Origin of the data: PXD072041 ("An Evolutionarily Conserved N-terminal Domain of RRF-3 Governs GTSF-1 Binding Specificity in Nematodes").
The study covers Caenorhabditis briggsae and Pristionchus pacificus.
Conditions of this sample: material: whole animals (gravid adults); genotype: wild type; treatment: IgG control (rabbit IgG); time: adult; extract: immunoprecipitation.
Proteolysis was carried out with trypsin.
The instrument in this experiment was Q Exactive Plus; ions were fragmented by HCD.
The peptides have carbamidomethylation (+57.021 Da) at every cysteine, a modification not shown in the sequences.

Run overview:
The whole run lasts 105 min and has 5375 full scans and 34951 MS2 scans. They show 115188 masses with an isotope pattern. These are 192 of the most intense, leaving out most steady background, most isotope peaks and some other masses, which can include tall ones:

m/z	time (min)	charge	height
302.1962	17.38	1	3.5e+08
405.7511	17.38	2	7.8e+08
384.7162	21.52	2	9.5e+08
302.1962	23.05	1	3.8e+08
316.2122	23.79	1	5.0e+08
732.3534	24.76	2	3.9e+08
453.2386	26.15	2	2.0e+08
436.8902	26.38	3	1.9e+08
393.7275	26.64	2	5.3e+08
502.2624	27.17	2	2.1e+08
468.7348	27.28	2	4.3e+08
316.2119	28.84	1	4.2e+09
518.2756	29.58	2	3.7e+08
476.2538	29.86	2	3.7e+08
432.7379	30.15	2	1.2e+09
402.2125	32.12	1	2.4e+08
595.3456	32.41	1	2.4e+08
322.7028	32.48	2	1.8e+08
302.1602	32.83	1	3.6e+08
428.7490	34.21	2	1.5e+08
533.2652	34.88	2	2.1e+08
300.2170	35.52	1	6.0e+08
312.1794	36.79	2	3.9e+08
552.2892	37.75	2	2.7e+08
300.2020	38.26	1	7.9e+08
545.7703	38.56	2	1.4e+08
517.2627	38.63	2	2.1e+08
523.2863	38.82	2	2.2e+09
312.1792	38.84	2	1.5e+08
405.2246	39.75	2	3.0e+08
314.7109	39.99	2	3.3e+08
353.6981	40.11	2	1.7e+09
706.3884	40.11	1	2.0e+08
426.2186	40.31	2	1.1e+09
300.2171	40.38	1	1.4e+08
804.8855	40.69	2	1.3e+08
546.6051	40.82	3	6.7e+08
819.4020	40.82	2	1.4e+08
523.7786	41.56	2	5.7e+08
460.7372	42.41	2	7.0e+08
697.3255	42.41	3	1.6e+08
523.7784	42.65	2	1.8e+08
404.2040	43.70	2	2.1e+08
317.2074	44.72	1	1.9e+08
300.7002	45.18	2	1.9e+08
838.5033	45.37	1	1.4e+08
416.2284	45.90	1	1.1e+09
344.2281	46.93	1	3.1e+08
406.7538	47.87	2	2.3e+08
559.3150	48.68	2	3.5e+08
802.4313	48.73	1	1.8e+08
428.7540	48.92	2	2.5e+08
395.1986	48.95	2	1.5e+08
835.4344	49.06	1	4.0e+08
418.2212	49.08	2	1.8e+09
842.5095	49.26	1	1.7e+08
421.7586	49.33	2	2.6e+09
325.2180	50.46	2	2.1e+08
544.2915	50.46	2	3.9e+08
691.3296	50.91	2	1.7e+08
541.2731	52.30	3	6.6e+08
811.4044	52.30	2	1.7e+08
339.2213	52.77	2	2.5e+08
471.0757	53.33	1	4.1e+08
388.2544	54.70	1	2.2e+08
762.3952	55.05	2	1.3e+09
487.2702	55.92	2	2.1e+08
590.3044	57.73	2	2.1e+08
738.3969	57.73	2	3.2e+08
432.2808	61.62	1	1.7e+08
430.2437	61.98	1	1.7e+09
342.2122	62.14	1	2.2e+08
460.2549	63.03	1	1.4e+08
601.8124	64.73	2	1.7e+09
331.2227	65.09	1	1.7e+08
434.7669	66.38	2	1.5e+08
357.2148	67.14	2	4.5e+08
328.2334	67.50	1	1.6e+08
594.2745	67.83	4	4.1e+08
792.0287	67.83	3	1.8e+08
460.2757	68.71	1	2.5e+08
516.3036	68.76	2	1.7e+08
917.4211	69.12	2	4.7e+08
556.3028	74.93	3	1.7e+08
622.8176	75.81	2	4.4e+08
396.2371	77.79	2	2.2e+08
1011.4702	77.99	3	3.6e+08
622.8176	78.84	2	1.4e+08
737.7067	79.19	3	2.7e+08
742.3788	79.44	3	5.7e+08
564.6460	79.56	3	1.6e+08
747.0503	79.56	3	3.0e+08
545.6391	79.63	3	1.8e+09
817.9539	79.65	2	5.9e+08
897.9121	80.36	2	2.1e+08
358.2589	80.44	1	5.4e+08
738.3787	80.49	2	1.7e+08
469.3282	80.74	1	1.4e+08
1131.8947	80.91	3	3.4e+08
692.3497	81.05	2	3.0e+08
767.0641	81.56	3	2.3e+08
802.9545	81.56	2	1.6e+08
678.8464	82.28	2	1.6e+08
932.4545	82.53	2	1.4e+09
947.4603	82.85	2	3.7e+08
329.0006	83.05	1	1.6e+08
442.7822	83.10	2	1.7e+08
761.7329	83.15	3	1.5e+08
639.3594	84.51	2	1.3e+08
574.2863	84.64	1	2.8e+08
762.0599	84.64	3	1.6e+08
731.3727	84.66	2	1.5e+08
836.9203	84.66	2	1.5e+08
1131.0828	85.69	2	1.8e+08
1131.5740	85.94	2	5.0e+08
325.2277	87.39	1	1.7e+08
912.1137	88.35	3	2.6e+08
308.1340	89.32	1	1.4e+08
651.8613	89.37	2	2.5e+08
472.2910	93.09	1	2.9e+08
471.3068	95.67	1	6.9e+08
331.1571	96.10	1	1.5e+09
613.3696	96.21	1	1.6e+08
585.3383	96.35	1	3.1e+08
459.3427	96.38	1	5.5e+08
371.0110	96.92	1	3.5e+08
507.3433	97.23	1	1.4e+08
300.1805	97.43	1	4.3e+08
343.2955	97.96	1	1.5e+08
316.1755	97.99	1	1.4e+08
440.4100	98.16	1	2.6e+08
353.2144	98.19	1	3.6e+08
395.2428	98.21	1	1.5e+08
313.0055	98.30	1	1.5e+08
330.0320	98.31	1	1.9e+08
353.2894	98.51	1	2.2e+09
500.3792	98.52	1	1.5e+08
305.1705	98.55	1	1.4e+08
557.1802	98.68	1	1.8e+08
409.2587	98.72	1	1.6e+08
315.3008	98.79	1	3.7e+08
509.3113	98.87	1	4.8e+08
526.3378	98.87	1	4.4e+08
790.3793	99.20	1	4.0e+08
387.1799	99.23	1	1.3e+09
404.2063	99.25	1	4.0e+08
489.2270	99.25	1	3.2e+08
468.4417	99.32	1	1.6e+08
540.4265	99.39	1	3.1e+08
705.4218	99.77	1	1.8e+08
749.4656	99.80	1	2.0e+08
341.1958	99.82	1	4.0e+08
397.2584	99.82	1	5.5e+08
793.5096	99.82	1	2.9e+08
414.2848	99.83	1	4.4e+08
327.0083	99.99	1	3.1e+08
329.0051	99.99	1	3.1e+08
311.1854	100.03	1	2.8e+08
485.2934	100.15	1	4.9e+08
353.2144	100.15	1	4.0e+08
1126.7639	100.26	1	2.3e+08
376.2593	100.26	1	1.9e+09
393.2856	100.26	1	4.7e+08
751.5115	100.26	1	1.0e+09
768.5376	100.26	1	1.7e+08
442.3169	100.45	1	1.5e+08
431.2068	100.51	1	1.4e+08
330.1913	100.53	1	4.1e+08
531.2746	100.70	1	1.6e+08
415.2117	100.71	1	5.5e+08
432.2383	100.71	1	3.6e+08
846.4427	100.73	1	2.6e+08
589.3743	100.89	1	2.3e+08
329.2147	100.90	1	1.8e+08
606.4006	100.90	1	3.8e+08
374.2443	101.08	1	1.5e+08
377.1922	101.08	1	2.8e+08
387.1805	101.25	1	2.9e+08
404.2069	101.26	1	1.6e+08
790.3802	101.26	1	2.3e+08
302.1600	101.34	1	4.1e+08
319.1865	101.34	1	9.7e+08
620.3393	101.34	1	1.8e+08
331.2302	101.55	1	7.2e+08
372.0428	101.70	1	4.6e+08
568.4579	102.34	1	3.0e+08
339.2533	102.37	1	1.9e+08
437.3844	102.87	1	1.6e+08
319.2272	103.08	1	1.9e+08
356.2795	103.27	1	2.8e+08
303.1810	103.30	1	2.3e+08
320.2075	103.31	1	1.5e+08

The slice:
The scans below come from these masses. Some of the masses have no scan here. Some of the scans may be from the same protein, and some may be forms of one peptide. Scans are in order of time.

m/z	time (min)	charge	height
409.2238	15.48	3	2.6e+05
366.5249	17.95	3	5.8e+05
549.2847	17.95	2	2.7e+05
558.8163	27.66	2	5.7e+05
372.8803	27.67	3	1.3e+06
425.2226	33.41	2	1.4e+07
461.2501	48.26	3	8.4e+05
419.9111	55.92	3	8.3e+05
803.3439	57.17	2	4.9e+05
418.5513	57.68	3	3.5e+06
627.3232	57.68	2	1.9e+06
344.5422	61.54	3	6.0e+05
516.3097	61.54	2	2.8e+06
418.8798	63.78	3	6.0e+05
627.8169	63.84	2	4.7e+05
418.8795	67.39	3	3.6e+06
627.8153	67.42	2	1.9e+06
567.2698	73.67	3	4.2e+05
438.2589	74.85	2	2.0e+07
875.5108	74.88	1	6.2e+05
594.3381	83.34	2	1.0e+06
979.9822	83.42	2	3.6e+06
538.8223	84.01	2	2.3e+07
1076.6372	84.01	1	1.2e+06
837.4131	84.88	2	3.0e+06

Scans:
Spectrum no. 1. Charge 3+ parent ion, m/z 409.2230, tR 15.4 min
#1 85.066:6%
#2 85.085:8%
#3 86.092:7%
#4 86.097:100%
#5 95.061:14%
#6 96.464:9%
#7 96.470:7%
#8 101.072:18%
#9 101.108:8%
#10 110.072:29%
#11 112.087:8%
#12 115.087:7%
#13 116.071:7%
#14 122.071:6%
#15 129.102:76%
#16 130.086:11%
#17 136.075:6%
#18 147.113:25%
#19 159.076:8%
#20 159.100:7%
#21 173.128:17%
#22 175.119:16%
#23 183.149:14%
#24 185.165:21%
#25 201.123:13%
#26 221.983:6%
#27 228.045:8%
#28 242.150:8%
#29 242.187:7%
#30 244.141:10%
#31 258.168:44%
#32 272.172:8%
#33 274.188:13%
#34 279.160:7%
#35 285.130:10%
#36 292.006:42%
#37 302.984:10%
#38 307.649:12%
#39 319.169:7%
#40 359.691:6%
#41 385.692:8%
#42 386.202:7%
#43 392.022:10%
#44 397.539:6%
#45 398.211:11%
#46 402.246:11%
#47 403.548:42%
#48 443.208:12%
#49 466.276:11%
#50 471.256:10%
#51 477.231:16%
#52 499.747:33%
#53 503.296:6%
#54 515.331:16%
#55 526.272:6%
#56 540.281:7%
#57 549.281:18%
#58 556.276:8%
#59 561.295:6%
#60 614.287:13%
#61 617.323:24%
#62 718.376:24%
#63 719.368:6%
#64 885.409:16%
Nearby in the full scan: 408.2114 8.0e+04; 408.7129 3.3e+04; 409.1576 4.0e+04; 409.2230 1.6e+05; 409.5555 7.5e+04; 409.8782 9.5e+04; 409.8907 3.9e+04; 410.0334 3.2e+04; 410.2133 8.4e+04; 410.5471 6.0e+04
Assignment: KVIDGVHSQDK
Certainty: 0.98
Protein: Uncharacterized protein (WBGene00305231, A0A8R1Z9N2, Pristionchus pacificus)
What each peak is:
86.10 L/I immonium
129.10 y1-18
403.55 p-17^3
499.75 y9^2
110.07 H immonium
147.11 y1
549.28 y10^2
101.07 Q immonium
477.23 y4
885.41 y8
614.29 y5
307.65 y5^2
443.21 y8^2
130.09 y1-17
101.11 a1
385.69 y7^2
540.28 b10^2

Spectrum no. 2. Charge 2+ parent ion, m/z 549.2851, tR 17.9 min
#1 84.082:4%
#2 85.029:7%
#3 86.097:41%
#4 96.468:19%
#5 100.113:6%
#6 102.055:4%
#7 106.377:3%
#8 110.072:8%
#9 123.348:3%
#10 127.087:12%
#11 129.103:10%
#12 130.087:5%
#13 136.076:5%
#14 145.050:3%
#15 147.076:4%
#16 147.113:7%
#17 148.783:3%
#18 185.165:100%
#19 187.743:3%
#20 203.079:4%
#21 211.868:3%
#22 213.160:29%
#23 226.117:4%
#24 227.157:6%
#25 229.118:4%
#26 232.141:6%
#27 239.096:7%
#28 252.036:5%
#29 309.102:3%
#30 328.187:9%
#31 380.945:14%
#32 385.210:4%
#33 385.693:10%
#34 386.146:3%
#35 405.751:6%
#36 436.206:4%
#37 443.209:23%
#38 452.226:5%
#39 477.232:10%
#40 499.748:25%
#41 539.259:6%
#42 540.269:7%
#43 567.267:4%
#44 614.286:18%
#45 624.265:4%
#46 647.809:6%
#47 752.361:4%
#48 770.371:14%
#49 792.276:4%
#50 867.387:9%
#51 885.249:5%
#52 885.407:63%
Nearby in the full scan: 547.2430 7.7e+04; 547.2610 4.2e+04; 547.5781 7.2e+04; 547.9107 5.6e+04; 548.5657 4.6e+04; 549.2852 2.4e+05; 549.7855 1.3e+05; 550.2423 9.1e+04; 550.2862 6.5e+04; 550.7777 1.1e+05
Against scan 1, this peptide measures about 128.09 Da lighter. Recurring here: that scan's y1, y4, y5, y7^2, y8, y8^2 and y9^2.
Assignment: VIDGVHSQDK
Certainty: 0.95
Protein: Uncharacterized protein (WBGene00305231, A0A8R1Z9N2, Pristionchus pacificus)
What each peak is:
185.17 a2
885.41 y8
86.10 L/I immonium
213.16 b2
499.75 y9^2
443.21 y8^2
614.29 y5
770.37 y7
477.23 y4
385.69 y7^2
129.10 y1-18
328.19 b3
867.39 y8-18
110.07 H immonium
147.11 y1
452.23 internal-VHSQ
130.09 y1-17
84.08 K-17 immonium
229.12 internal-ID
385.21 b4
752.36 y7-18

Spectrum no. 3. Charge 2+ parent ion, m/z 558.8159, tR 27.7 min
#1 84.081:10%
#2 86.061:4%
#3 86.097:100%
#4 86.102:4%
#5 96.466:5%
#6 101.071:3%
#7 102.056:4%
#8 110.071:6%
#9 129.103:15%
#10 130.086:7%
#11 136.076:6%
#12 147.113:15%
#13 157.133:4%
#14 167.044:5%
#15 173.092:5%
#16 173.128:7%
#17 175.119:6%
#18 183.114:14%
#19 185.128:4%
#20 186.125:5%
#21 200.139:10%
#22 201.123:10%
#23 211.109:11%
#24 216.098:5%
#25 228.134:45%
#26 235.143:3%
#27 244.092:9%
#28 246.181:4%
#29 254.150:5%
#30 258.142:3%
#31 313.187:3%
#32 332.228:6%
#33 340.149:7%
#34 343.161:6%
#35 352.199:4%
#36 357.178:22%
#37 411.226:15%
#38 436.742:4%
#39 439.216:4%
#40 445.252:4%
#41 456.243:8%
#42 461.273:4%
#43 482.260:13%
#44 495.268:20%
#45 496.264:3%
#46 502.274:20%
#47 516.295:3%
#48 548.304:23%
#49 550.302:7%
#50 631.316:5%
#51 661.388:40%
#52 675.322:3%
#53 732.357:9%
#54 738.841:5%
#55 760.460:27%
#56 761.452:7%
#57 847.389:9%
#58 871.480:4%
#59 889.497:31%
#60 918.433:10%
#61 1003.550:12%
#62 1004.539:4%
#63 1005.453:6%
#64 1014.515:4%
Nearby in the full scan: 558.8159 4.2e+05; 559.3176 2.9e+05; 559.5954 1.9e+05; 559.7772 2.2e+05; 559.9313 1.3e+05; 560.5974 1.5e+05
Assignment: LNEVISEGKK
Certainty: 0.99
Protein: Uncharacterized protein (WBGene00305231, A0A8R1Z9N2, Pristionchus pacificus)
What each peak is:
86.10 L/I immonium
228.13 b2
661.39 y6
889.50 y8
760.46 y7
548.30 y5
357.18 b3
502.27 y9^2
147.11 y1
129.10 y1-18
183.11 internal-IS-18
1003.55 y9
211.11 b2-17
201.12 internal-IS
84.08 K-17 immonium
200.14 a2
244.09 internal-NE
456.24 b4
550.30 p-17^2
340.15 b3-17
130.09 y1-17
173.13 internal-IS-28
332.23 y3
343.16 internal-NEV
216.10 internal-NE-28
186.13 internal-GK
439.22 b4-17
871.48 y8-18
445.25 y8^2
461.27 y4
436.74 y8-17^2
102.06 E immonium

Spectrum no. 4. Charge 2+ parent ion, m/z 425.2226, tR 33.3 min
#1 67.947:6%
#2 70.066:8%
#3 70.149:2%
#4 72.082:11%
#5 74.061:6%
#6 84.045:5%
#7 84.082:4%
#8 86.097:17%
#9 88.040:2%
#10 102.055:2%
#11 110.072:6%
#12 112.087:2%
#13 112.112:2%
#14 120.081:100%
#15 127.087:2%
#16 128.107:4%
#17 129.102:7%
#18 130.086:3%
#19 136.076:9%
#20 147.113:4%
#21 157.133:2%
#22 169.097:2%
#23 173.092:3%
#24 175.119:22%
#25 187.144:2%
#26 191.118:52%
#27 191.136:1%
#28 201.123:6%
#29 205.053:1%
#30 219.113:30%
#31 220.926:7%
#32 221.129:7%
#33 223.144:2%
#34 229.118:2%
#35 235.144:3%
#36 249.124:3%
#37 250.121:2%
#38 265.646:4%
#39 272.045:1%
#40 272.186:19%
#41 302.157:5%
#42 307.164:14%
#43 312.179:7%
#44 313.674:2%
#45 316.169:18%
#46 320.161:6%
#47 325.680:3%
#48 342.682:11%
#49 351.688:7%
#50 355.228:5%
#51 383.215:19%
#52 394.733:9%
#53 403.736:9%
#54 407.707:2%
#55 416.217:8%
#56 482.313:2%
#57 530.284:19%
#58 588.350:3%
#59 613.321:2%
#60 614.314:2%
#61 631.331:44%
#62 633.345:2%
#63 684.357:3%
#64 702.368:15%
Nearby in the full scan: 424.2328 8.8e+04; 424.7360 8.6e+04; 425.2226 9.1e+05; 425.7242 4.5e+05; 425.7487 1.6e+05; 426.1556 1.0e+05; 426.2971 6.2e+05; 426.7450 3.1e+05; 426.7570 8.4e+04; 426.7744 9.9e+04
Assignment: FATFAHR
Certainty: 0.99
Protein: Lec-1 (WBGene00097500, A0A2A6CVY6, Pristionchus pacificus)
What each peak is:
120.08 F immonium
191.12 a2
631.33 y5
219.11 b2
175.12 y1
383.22 y3
530.28 y4
316.17 y5^2
702.37 y6
307.16 y5-18^2
342.68 y6-18^2
416.22 p-18^2
221.13 internal-TF-28
312.18 y2
351.69 y6^2
74.06 T immonium
320.16 b3
110.07 H immonium
265.65 y4^2
173.09 internal-AT
684.36 y6-18
249.12 internal-TF
112.09 R-17 immonium
613.32 y5-18

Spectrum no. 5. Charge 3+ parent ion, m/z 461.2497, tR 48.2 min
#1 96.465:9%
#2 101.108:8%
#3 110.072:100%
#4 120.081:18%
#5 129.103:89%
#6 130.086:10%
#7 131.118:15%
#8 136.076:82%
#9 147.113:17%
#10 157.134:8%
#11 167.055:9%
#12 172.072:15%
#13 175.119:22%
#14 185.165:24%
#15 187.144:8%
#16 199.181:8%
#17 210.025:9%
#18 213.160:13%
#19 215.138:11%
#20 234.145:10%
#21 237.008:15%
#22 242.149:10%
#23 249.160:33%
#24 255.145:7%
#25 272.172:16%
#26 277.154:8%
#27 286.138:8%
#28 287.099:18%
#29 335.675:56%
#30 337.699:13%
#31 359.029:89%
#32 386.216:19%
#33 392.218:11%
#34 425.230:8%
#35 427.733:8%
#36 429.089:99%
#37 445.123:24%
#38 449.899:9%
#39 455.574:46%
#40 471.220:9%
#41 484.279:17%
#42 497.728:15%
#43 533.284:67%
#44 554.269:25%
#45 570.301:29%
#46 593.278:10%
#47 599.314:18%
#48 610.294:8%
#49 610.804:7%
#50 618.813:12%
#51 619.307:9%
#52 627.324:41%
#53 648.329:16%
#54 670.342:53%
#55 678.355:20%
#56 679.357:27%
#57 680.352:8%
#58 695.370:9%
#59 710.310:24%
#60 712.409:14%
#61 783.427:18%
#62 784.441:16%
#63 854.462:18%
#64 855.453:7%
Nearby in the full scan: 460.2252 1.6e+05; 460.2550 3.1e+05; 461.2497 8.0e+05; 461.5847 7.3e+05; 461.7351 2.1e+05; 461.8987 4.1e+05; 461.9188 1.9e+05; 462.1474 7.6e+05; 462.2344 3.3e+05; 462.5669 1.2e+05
Assignment: KNGDIALHFNPR
Certainty: 0.99
Protein: Lec-1 (WBGene00097500, A0A2A6CVY6, Pristionchus pacificus)
What each peak is:
110.07 H immonium
533.28 y4
335.68 y5^2
670.34 y5
455.57 p-17^3
627.32 y11^2
570.30 y10^2
175.12 y1
386.22 y3
783.43 y6
120.08 F immonium
287.10 internal-NGD
599.31 b6
854.46 y7
484.28 y8^2
272.17 y2
172.07 internal-NG
618.81 y11-17^2
392.22 y6^2
695.37 b7-17
101.11 a1
286.14 internal-GDI
425.23 b8^2
427.73 y7^2
255.15 y2-17

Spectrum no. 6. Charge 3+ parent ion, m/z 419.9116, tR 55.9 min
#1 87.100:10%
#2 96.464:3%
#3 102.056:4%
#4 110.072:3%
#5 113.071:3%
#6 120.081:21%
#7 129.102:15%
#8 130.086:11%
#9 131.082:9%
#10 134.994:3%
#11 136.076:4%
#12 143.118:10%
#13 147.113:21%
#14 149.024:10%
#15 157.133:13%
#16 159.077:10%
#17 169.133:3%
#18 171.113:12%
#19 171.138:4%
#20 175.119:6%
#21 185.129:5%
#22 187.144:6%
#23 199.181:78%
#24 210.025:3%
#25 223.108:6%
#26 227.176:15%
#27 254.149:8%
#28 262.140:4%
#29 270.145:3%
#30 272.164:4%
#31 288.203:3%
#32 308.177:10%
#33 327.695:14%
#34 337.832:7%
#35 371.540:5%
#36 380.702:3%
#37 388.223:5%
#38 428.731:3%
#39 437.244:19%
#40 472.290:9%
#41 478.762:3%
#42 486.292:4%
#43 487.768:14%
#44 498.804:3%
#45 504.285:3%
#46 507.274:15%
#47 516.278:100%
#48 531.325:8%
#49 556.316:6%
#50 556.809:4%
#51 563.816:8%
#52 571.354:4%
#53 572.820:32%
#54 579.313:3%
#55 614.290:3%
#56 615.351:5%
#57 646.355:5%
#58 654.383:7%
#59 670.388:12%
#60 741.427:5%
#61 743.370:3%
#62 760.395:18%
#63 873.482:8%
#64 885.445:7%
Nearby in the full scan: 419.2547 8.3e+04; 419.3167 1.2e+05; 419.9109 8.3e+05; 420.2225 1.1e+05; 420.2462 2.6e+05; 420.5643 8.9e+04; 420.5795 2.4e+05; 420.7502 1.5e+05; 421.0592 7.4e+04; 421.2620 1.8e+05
Assignment: LLGTLNDRLDK
Certainty: 0.99
Protein: Uncharacterized protein (WBGene00305231, A0A8R1Z9N2, Pristionchus pacificus)
What each peak is:
516.28 y9^2
199.18 a2
572.82 y10^2
147.11 y1
437.24 y7^2
760.40 y6
507.27 y9-18^2
227.18 b2
129.10 y1-18
487.77 y8^2
171.11 internal-LG
130.09 y1-17
143.12 internal-LG-28
159.08 internal-GT
131.08 internal-GT-28
563.82 y10-18^2
873.48 y7
531.33 y4
646.36 y5
262.14 y2
743.37 y6-17
478.76 y8-18^2
380.70 y6^2
428.73 y7-17^2

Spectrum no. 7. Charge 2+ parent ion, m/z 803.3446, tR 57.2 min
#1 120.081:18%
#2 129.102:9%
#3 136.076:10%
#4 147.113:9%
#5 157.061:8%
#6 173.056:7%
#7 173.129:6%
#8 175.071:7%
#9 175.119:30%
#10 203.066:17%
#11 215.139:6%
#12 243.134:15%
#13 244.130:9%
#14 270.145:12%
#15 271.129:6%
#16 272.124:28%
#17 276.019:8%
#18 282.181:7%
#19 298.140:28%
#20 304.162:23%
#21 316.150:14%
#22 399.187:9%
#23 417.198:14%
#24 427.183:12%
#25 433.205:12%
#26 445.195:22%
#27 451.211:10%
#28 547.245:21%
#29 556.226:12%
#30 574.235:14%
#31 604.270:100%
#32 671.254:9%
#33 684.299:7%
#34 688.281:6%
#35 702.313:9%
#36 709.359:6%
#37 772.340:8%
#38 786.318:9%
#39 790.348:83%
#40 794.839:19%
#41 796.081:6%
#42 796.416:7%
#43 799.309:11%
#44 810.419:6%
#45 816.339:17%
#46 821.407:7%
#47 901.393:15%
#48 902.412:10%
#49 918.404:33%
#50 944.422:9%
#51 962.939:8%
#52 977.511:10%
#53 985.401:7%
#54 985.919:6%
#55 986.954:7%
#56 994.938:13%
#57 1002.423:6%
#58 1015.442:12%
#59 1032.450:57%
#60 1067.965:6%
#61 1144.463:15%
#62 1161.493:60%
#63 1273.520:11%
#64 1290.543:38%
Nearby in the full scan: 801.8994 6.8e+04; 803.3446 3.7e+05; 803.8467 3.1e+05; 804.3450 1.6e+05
Assignment: N[+0.9840]SLEENQWGNEER
Certainty: 0.99
Protein: Lec-1 (WBGene00097500, A0A2A6CVY6, Pristionchus pacificus)
What each peak is:
604.27 y5
790.35 y6
1161.49 y9
1032.45 y8
1290.54 y10
918.40 y7
175.12 y1
298.14 b3-18
304.16 y2
445.20 b4
547.25 y4
203.07 b2
816.34 b7
243.13 internal-LE
1144.46 y9-17
316.15 b3
417.20 a4
574.24 b5
427.18 b4-18
556.23 b5-18
433.21 y3
799.31 b7-17
1273.52 y10-17
671.25 b6-17
702.31 y11^2
772.34 y6-18
175.07 a2
688.28 b6
215.14 internal-LE-28
1002.42 b8

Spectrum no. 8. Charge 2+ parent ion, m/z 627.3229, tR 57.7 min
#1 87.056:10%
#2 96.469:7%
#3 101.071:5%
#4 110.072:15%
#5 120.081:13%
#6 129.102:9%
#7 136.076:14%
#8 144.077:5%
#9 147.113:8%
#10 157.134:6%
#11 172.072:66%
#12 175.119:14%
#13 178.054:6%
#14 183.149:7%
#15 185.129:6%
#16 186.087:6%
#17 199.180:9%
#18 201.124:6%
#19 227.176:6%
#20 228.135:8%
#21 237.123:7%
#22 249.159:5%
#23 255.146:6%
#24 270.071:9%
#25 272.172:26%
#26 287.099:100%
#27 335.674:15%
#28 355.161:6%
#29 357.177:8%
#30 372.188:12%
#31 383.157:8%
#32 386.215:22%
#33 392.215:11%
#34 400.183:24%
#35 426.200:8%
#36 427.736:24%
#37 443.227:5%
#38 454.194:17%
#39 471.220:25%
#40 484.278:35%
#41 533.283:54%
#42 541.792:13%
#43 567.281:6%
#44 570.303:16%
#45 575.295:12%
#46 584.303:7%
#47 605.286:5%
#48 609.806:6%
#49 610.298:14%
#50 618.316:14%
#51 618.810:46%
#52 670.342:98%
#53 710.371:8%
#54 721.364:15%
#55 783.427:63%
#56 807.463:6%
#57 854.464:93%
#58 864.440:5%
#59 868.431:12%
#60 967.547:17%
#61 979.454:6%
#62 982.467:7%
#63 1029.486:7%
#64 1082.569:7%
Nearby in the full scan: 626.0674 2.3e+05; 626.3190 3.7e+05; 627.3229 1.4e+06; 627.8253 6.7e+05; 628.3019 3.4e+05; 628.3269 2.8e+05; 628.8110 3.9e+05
Compared with scan 5, this peptide measures about 128.10 Da lighter. Shared peaks include scan 5's y5, y5^2, y6, y6^2, y7, y7^2, y8^2 and y10^2. Shifted by that mass: scan 5's b6 to 471.22 (b5 here).
Assignment: NGDIALHFNPR
Certainty: 0.99
Protein: Lec-1 (WBGene00097500, A0A2A6CVY6, Pristionchus pacificus)
What each peak is:
287.10 b3
670.34 y5
854.46 y7
172.07 b2
783.43 y6
533.28 y4
618.81 p-17^2
484.28 y8^2
272.17 y2
471.22 b5
427.74 y7^2
400.18 b4
386.22 y3
454.19 b5-17
967.55 y8
570.30 y10^2
110.07 H immonium
335.67 y5^2
721.36 b7
175.12 y1
618.32 p-18^2
120.08 F immonium
541.79 y9^2
372.19 a4
868.43 b8
392.22 y6^2
87.06 a1
270.07 b3-17
383.16 b4-17
357.18 internal-GDIA
584.30 b6
982.47 b9
1082.57 y9
255.15 y2-17
157.13 internal-IA-28
185.13 internal-IA
567.28 b6-17
144.08 a2
443.23 a5

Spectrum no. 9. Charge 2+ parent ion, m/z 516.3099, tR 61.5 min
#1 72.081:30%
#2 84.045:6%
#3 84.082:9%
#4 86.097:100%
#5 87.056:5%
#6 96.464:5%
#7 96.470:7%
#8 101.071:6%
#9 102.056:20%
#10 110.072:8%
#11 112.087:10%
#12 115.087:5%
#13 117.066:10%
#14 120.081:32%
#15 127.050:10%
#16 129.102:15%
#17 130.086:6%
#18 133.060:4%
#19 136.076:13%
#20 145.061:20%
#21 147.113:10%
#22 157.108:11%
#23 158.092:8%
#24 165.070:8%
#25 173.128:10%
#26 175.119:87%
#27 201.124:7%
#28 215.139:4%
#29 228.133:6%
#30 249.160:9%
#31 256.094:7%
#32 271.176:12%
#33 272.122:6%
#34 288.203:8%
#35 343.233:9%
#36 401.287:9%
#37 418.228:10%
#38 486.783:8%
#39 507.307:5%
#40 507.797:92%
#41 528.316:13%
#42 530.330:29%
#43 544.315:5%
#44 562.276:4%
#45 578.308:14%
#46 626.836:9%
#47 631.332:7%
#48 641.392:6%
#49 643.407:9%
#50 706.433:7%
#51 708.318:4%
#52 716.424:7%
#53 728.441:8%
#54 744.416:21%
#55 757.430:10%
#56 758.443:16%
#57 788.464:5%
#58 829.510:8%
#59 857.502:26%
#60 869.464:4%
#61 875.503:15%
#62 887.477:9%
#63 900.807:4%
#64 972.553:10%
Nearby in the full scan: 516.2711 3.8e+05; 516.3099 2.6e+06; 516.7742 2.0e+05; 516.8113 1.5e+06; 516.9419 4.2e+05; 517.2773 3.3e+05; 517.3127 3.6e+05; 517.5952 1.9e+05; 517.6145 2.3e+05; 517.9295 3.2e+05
Assignment: RFNVNLLR
Certainty: 0.99
Protein: Lec-1 (WBGene00097500, A0A2A6CVY6, Pristionchus pacificus)
What each peak is:
86.10 L/I immonium
507.80 p-17^2
175.12 y1
120.08 F immonium
72.08 V immonium
857.50 b7
744.42 b6
875.50 y7
271.18 y2-17
157.11 y1-18
112.09 R-17 immonium
401.29 y3
829.51 a7
158.09 y1-17
288.20 y2
728.44 y6
631.33 b5
716.42 a6
228.13 internal-NL
507.31 p-18^2
87.06 N immonium

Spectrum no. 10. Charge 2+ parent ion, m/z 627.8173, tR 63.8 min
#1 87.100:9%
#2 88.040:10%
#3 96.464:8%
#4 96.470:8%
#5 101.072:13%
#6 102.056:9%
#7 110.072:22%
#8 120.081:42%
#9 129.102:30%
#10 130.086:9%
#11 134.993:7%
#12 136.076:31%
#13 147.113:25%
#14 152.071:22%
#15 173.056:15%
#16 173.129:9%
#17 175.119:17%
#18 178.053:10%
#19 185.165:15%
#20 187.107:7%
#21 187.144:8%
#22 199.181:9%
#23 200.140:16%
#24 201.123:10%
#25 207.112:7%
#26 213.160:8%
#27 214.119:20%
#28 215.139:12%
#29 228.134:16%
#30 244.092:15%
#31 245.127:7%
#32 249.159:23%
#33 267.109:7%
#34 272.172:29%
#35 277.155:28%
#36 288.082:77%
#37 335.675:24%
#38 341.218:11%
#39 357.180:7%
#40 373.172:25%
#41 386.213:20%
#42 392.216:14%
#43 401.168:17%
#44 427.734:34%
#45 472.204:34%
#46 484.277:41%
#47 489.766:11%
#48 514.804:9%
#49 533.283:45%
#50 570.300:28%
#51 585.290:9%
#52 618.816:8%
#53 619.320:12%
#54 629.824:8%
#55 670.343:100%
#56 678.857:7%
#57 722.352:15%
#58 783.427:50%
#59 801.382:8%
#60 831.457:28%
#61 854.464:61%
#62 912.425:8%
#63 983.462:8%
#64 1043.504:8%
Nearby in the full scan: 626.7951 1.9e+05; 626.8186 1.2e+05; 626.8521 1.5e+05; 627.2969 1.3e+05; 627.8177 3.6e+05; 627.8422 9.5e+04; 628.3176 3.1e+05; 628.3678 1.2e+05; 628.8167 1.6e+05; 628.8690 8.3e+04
Against scan 8, this peptide measures about 0.99 Da heavier. Recurring here: scan 8's y5, y5^2, y6, y6^2, y7, y7^2, y8^2 and y10^2. Shifted by that mass: that scan's b2 to 173.06, b3 to 288.08, b4 to 401.17, b5 to 472.20, b6 to 585.29.
Assignment: N[+0.9840]GDIALHFNPR
Certainty: 0.99
Protein: Lec-1 (WBGene00097500, A0A2A6CVY6, Pristionchus pacificus)
What each peak is:
670.34 y5
288.08 b3
854.46 y7
783.43 y6
533.28 y4
120.08 F immonium
484.28 y8^2
472.20 b5
427.73 y7^2
272.17 y2
570.30 y10^2
373.17 a4
335.68 y5^2
110.07 H immonium
386.21 y3
401.17 b4
175.12 y1
173.06 b2
722.35 b7
392.22 y6^2
619.32 p-18^2+i
88.04 a1
585.29 b6
983.46 b9
618.82 p-18^2
357.18 internal-GDIA

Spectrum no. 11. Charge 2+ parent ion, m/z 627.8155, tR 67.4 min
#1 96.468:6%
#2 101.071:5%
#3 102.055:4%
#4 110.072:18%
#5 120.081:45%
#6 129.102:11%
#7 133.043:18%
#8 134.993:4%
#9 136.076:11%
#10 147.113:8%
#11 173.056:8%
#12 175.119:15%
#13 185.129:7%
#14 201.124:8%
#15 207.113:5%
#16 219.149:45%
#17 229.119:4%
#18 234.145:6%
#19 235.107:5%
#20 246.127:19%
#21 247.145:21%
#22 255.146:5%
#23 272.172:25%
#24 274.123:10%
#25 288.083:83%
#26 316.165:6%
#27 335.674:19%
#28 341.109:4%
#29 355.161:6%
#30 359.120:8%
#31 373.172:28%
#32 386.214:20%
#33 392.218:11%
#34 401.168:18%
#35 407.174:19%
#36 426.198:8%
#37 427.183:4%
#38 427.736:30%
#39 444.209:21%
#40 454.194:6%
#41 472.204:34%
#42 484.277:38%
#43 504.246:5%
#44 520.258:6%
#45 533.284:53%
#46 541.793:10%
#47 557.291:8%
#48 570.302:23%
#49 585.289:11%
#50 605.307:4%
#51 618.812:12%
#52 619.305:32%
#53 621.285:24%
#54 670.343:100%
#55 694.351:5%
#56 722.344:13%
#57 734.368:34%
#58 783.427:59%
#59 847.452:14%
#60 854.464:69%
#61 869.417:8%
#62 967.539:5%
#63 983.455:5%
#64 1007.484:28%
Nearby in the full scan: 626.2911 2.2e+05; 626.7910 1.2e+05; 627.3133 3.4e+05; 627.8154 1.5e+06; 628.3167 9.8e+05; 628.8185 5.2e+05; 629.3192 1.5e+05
Same precursor as scan 10, but 4 min later. Shared peaks include that scan's y5, y5^2, y6, y6^2, y7, y7^2, y8^2 and y10^2.
Assignment: N[+0.9840]GDIALHFNPR
Certainty: 0.99
Protein: Lec-1 (WBGene00097500, A0A2A6CVY6, Pristionchus pacificus)
What each peak is:
670.34 y5
288.08 b3
854.46 y7
783.43 y6
533.28 y4
120.08 F immonium
484.28 y8^2
472.20 b5
619.31 p-17^2
427.74 y7^2
373.17 a4
272.17 y2
570.30 y10^2
444.21 a5
386.21 y3
335.67 y5^2
110.07 H immonium
401.17 b4
175.12 y1
722.34 b7
618.81 p-18^2
392.22 y6^2
585.29 b6
541.79 y9^2
201.12 internal-DI-28
869.42 b8
173.06 b2
557.29 a6
185.13 internal-IA
454.19 b5-18
983.46 b9
255.15 y2-17
694.35 a7
229.12 internal-DI

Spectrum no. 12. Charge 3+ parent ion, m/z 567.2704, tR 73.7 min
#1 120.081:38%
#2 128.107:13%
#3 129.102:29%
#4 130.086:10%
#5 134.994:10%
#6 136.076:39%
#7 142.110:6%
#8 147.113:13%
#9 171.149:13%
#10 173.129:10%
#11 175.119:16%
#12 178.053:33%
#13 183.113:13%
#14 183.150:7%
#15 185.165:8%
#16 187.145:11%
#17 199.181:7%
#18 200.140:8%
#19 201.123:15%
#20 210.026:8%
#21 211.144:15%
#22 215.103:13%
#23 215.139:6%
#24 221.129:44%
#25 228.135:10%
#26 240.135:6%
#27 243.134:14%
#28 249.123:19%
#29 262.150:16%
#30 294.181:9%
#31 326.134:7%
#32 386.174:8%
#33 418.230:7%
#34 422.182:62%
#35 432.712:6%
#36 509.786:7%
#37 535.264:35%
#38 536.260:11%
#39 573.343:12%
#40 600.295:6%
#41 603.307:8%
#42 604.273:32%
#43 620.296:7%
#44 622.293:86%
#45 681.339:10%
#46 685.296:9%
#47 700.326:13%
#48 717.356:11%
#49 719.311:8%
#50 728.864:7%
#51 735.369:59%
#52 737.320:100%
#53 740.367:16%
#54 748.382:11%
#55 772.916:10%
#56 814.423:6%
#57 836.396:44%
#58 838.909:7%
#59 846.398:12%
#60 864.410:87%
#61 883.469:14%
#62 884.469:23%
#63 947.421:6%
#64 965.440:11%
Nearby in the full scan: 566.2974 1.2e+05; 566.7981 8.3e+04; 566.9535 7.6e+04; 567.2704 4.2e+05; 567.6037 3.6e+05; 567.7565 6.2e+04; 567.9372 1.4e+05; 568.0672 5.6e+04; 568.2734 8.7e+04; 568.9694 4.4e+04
Assignment: KGDSFSLEVDSLCSR
Certainty: 0.99
Protein: Uncharacterized protein (WBGene00305231, A0A8R1Z9N2, Pristionchus pacificus)
What each peak is:
737.32 y6
864.41 b8
622.29 b6
422.18 y3
735.37 b7
836.40 y7
120.08 F immonium
535.26 y4
604.27 b6-18
262.15 y2
175.12 y1
201.12 internal-SL
243.13 internal-LE
215.10 internal-VD
700.33 y12^2
183.11 internal-SL-18
846.40 b8-18
717.36 b7-18
965.44 y8
173.13 internal-SL-28
719.31 y6-18
215.14 internal-LE-28
432.71 b8^2
947.42 y8-18

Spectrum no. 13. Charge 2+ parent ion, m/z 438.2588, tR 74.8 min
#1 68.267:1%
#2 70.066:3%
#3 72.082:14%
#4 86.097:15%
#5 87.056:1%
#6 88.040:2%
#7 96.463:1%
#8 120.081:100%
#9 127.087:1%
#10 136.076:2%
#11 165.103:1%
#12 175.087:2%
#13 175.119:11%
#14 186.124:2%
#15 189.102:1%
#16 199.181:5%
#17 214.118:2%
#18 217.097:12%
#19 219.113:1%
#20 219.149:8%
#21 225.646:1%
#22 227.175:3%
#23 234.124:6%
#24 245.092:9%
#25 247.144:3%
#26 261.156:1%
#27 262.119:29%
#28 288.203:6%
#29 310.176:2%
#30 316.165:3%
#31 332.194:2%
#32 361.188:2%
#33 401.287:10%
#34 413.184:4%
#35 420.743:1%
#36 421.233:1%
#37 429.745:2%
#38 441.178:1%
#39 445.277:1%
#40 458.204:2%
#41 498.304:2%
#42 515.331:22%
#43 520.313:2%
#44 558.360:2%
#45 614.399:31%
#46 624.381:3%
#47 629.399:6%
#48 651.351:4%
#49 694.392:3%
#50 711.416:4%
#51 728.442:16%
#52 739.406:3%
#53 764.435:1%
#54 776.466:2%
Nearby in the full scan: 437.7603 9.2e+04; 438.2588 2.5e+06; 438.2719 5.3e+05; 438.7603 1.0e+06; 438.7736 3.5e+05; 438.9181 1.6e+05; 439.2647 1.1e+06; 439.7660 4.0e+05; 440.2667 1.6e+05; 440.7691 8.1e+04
Against scan 9, this peptide measures about 156.10 Da lighter. Recurring here: that scan's y1, y2, y3 and y6.
Assignment: FNVNLLR
Certainty: 0.98
Protein: Lec-1 (WBGene00097500, A0A2A6CVY6, Pristionchus pacificus)
What each peak is:
120.08 F immonium
614.40 y5
262.12 b2
515.33 y4
728.44 y6
86.10 L/I immonium
72.08 V immonium
175.12 y1
401.29 y3
245.09 b2-17
288.20 y2
234.12 a2
199.18 internal-LL-28
711.42 y6-17
227.18 internal-LL
214.12 internal-NV
186.12 internal-NV-28
429.75 p-17^2
361.19 b3
498.30 y4-17
458.20 b4-17
87.06 N immonium
Probable co-eluting peptide: VFALLAGGK [z=2] - b2 247.14, y3 261.16, y4 332.19, y5 445.28, y6 558.36, y7 629.40, y8 776.47

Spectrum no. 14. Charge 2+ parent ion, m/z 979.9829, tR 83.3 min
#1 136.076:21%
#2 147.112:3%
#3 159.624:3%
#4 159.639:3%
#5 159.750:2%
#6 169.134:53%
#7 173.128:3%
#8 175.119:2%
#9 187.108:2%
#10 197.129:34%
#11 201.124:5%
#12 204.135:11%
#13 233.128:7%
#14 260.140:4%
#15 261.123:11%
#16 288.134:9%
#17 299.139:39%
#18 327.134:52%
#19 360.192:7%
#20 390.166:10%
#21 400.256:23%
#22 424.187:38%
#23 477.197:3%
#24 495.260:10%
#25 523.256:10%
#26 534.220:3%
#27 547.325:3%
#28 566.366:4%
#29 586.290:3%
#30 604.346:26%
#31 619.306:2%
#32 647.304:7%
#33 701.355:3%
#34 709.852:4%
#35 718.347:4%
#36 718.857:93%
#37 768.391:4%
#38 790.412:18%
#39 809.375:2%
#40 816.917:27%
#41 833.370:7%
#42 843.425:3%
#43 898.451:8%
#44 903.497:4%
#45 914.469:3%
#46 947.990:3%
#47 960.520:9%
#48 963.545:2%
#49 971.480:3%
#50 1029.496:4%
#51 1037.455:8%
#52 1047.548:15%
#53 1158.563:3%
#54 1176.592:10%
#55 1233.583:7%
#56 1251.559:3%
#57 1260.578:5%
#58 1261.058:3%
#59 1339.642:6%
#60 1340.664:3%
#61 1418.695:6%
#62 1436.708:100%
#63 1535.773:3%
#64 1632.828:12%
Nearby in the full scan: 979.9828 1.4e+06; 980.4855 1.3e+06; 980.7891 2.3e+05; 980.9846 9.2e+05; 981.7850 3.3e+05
Assignment: YYPVPYESGIAN[+0.9840]GFPVGK
Certainty: 0.98
Protein: Lec-1 (WBGene00097500, A0A2A6CVY6, Pristionchus pacificus)
What each peak is:
1436.71 y14
718.86 y14^2
169.13 internal-PV-28
327.13 b2
299.14 a2
424.19 b3
197.13 internal-PV
816.92 y16^2
604.35 y6
400.26 y4
136.08 Y immonium
790.41 y8
1047.55 y11
1632.83 y16
204.14 y2
261.12 internal-YP
523.26 b4
1176.59 y12
495.26 a4
390.17 internal-PYE
960.52 y10
898.45 y17^2
233.13 internal-YP-28
360.19 internal-YPV
647.30 internal-PYESGI
1418.70 y14-18
903.50 y9
768.39 y15^2
709.85 y14-18^2
1535.77 y15
547.33 y5
477.20 internal-PYES
147.11 y1
586.29 internal-PVPYE
534.22 internal-PYESG
187.11 y2-17

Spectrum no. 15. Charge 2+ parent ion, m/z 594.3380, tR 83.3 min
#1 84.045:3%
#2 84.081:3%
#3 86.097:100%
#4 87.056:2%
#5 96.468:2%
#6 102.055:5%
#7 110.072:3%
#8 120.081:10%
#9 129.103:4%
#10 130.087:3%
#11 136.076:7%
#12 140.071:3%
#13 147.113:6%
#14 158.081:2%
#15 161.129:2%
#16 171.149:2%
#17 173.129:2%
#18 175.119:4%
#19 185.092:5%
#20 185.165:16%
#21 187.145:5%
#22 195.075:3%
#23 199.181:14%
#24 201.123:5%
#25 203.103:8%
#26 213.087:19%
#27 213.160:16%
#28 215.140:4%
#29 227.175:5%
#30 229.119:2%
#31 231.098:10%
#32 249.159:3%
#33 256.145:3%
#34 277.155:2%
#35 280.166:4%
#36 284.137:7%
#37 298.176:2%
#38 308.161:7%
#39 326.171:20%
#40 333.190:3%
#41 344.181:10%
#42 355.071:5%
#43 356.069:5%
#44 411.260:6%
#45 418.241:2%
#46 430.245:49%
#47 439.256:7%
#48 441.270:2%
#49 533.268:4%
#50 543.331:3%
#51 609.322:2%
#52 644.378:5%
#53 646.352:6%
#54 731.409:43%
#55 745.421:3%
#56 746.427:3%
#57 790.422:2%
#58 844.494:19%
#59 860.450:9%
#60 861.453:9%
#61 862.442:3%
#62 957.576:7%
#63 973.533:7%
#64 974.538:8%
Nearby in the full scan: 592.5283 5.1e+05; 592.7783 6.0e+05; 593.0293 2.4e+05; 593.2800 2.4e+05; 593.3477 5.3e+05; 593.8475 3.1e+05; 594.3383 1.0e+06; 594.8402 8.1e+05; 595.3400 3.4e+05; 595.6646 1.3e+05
Assignment: ETLISTIPWK
Certainty: 0.99
Protein: Uncharacterized protein (WBGene00305231, A0A8R1Z9N2, Pristionchus pacificus)
What each peak is:
86.10 L/I immonium
430.25 y3
731.41 y6
326.17 b3-18
213.09 b2-18
844.49 y7
199.18 internal-LI-28
231.10 b2
344.18 b3
203.10 a2
957.58 y8
284.14 internal-PW
439.26 b4-18
147.11 y1
227.18 internal-LI
644.38 y5
187.15 internal-TL-28
102.06 a1
201.12 internal-IS
215.14 internal-TL
129.10 y1-18
333.19 y2
84.08 K-17 immonium
84.05 E-18 immonium
543.33 y4
256.15 internal-PW-28
130.09 y1-17
173.13 internal-IS-28

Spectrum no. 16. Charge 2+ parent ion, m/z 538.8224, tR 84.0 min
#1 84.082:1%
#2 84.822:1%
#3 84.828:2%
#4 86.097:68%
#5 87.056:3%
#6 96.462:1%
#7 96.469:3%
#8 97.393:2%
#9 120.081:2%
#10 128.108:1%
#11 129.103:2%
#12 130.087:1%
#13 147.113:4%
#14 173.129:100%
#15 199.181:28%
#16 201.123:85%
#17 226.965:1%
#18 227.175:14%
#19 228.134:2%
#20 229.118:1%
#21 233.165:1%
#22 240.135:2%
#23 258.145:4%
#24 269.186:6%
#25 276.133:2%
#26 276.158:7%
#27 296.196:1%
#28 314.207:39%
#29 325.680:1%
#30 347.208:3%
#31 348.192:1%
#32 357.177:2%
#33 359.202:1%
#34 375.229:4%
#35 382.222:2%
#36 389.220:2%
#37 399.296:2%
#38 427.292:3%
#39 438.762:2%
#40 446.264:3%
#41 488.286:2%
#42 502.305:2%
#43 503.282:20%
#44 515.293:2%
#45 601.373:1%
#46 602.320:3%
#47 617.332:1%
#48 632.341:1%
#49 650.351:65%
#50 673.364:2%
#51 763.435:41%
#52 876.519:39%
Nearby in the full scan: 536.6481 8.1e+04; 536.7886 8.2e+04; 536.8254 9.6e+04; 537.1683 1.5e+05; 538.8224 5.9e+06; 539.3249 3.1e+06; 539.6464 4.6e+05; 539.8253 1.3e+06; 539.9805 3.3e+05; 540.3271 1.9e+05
Assignment: SLLIFGAVEK
Certainty: 0.99
Protein: Lec-1 (WBGene00097500, A0A2A6CVY6, Pristionchus pacificus)
What each peak is:
173.13 a2
201.12 b2
86.10 L/I immonium
650.35 y6
763.44 y7
314.21 b3
876.52 y8
199.18 internal-LL-28
503.28 y5
227.18 internal-LL
276.16 y2
147.11 y1
258.15 y2-18
446.26 y4
427.29 b4
120.08 F immonium
389.22 internal-IFGA
228.13 internal-GAV
276.13 internal-FGA
129.10 y1-18
382.22 y7^2
438.76 y8^2
399.30 a4
357.18 internal-GAVE
296.20 b3-18
325.68 y6^2
130.09 y1-17
229.12 internal-VE
84.08 K-17 immonium
632.34 y6-18

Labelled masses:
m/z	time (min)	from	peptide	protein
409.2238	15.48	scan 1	KVIDGVHSQDK	Uncharacterized protein (A0A8R1Z9N2)
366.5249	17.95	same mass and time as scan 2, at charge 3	VIDGVHSQDK	Uncharacterized protein (A0A8R1Z9N2)
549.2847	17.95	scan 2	VIDGVHSQDK	Uncharacterized protein (A0A8R1Z9N2)
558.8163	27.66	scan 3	LNEVISEGKK	Uncharacterized protein (A0A8R1Z9N2)
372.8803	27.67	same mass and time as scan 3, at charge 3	LNEVISEGKK	Uncharacterized protein (A0A8R1Z9N2)
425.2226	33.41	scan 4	FATFAHR	Lec-1 (A0A2A6CVY6)
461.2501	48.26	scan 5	KNGDIALHFNPR	Lec-1 (A0A2A6CVY6)
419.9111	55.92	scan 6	LLGTLNDRLDK	Uncharacterized protein (A0A8R1Z9N2)
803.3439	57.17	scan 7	N[+0.9840]SLEENQWGNEER	Lec-1 (A0A2A6CVY6)
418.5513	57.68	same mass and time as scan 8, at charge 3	NGDIALHFNPR	Lec-1 (A0A2A6CVY6)
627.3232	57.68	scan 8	NGDIALHFNPR	Lec-1 (A0A2A6CVY6)
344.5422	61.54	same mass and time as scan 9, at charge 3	RFNVNLLR	Lec-1 (A0A2A6CVY6)
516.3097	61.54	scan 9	RFNVNLLR	Lec-1 (A0A2A6CVY6)
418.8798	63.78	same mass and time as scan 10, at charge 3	N[+0.9840]GDIALHFNPR	Lec-1 (A0A2A6CVY6)
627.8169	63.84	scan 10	N[+0.9840]GDIALHFNPR	Lec-1 (A0A2A6CVY6)
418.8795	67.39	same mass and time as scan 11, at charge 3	N[+0.9840]GDIALHFNPR	Lec-1 (A0A2A6CVY6)
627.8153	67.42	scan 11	N[+0.9840]GDIALHFNPR	Lec-1 (A0A2A6CVY6)
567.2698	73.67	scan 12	KGDSFSLEVDSLCSR	Uncharacterized protein (A0A8R1Z9N2)
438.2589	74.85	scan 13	FNVNLLR	Lec-1 (A0A2A6CVY6)
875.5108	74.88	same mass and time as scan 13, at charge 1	FNVNLLR	Lec-1 (A0A2A6CVY6)
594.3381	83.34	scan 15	ETLISTIPWK	Uncharacterized protein (A0A8R1Z9N2)
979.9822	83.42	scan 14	YYPVPYESGIAN[+0.9840]GFPVGK	Lec-1 (A0A2A6CVY6)
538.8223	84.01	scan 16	SLLIFGAVEK	Lec-1 (A0A2A6CVY6)
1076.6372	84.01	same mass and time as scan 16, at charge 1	SLLIFGAVEK	Lec-1 (A0A2A6CVY6)
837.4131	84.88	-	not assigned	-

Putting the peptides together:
- Scans 1, 2, 3, 6, 12 and 15: 6 peptides of Uncharacterized protein (WBGene00305231, A0A8R1Z9N2, Pristionchus pacificus). These scans cover residues 54-64, 82-92, 107-116, 195-209 and 245-254 of its 311 residues.
- Scans 4, 5, 7, 8, 9, 10, 11, 13, 14 and 16: 8 peptides of Lec-1 (WBGene00097500, A0A2A6CVY6, Pristionchus pacificus). These scans cover residues 1584-1611, 1615-1634, 1643-1655 and 1687-1693 of its 1716 residues.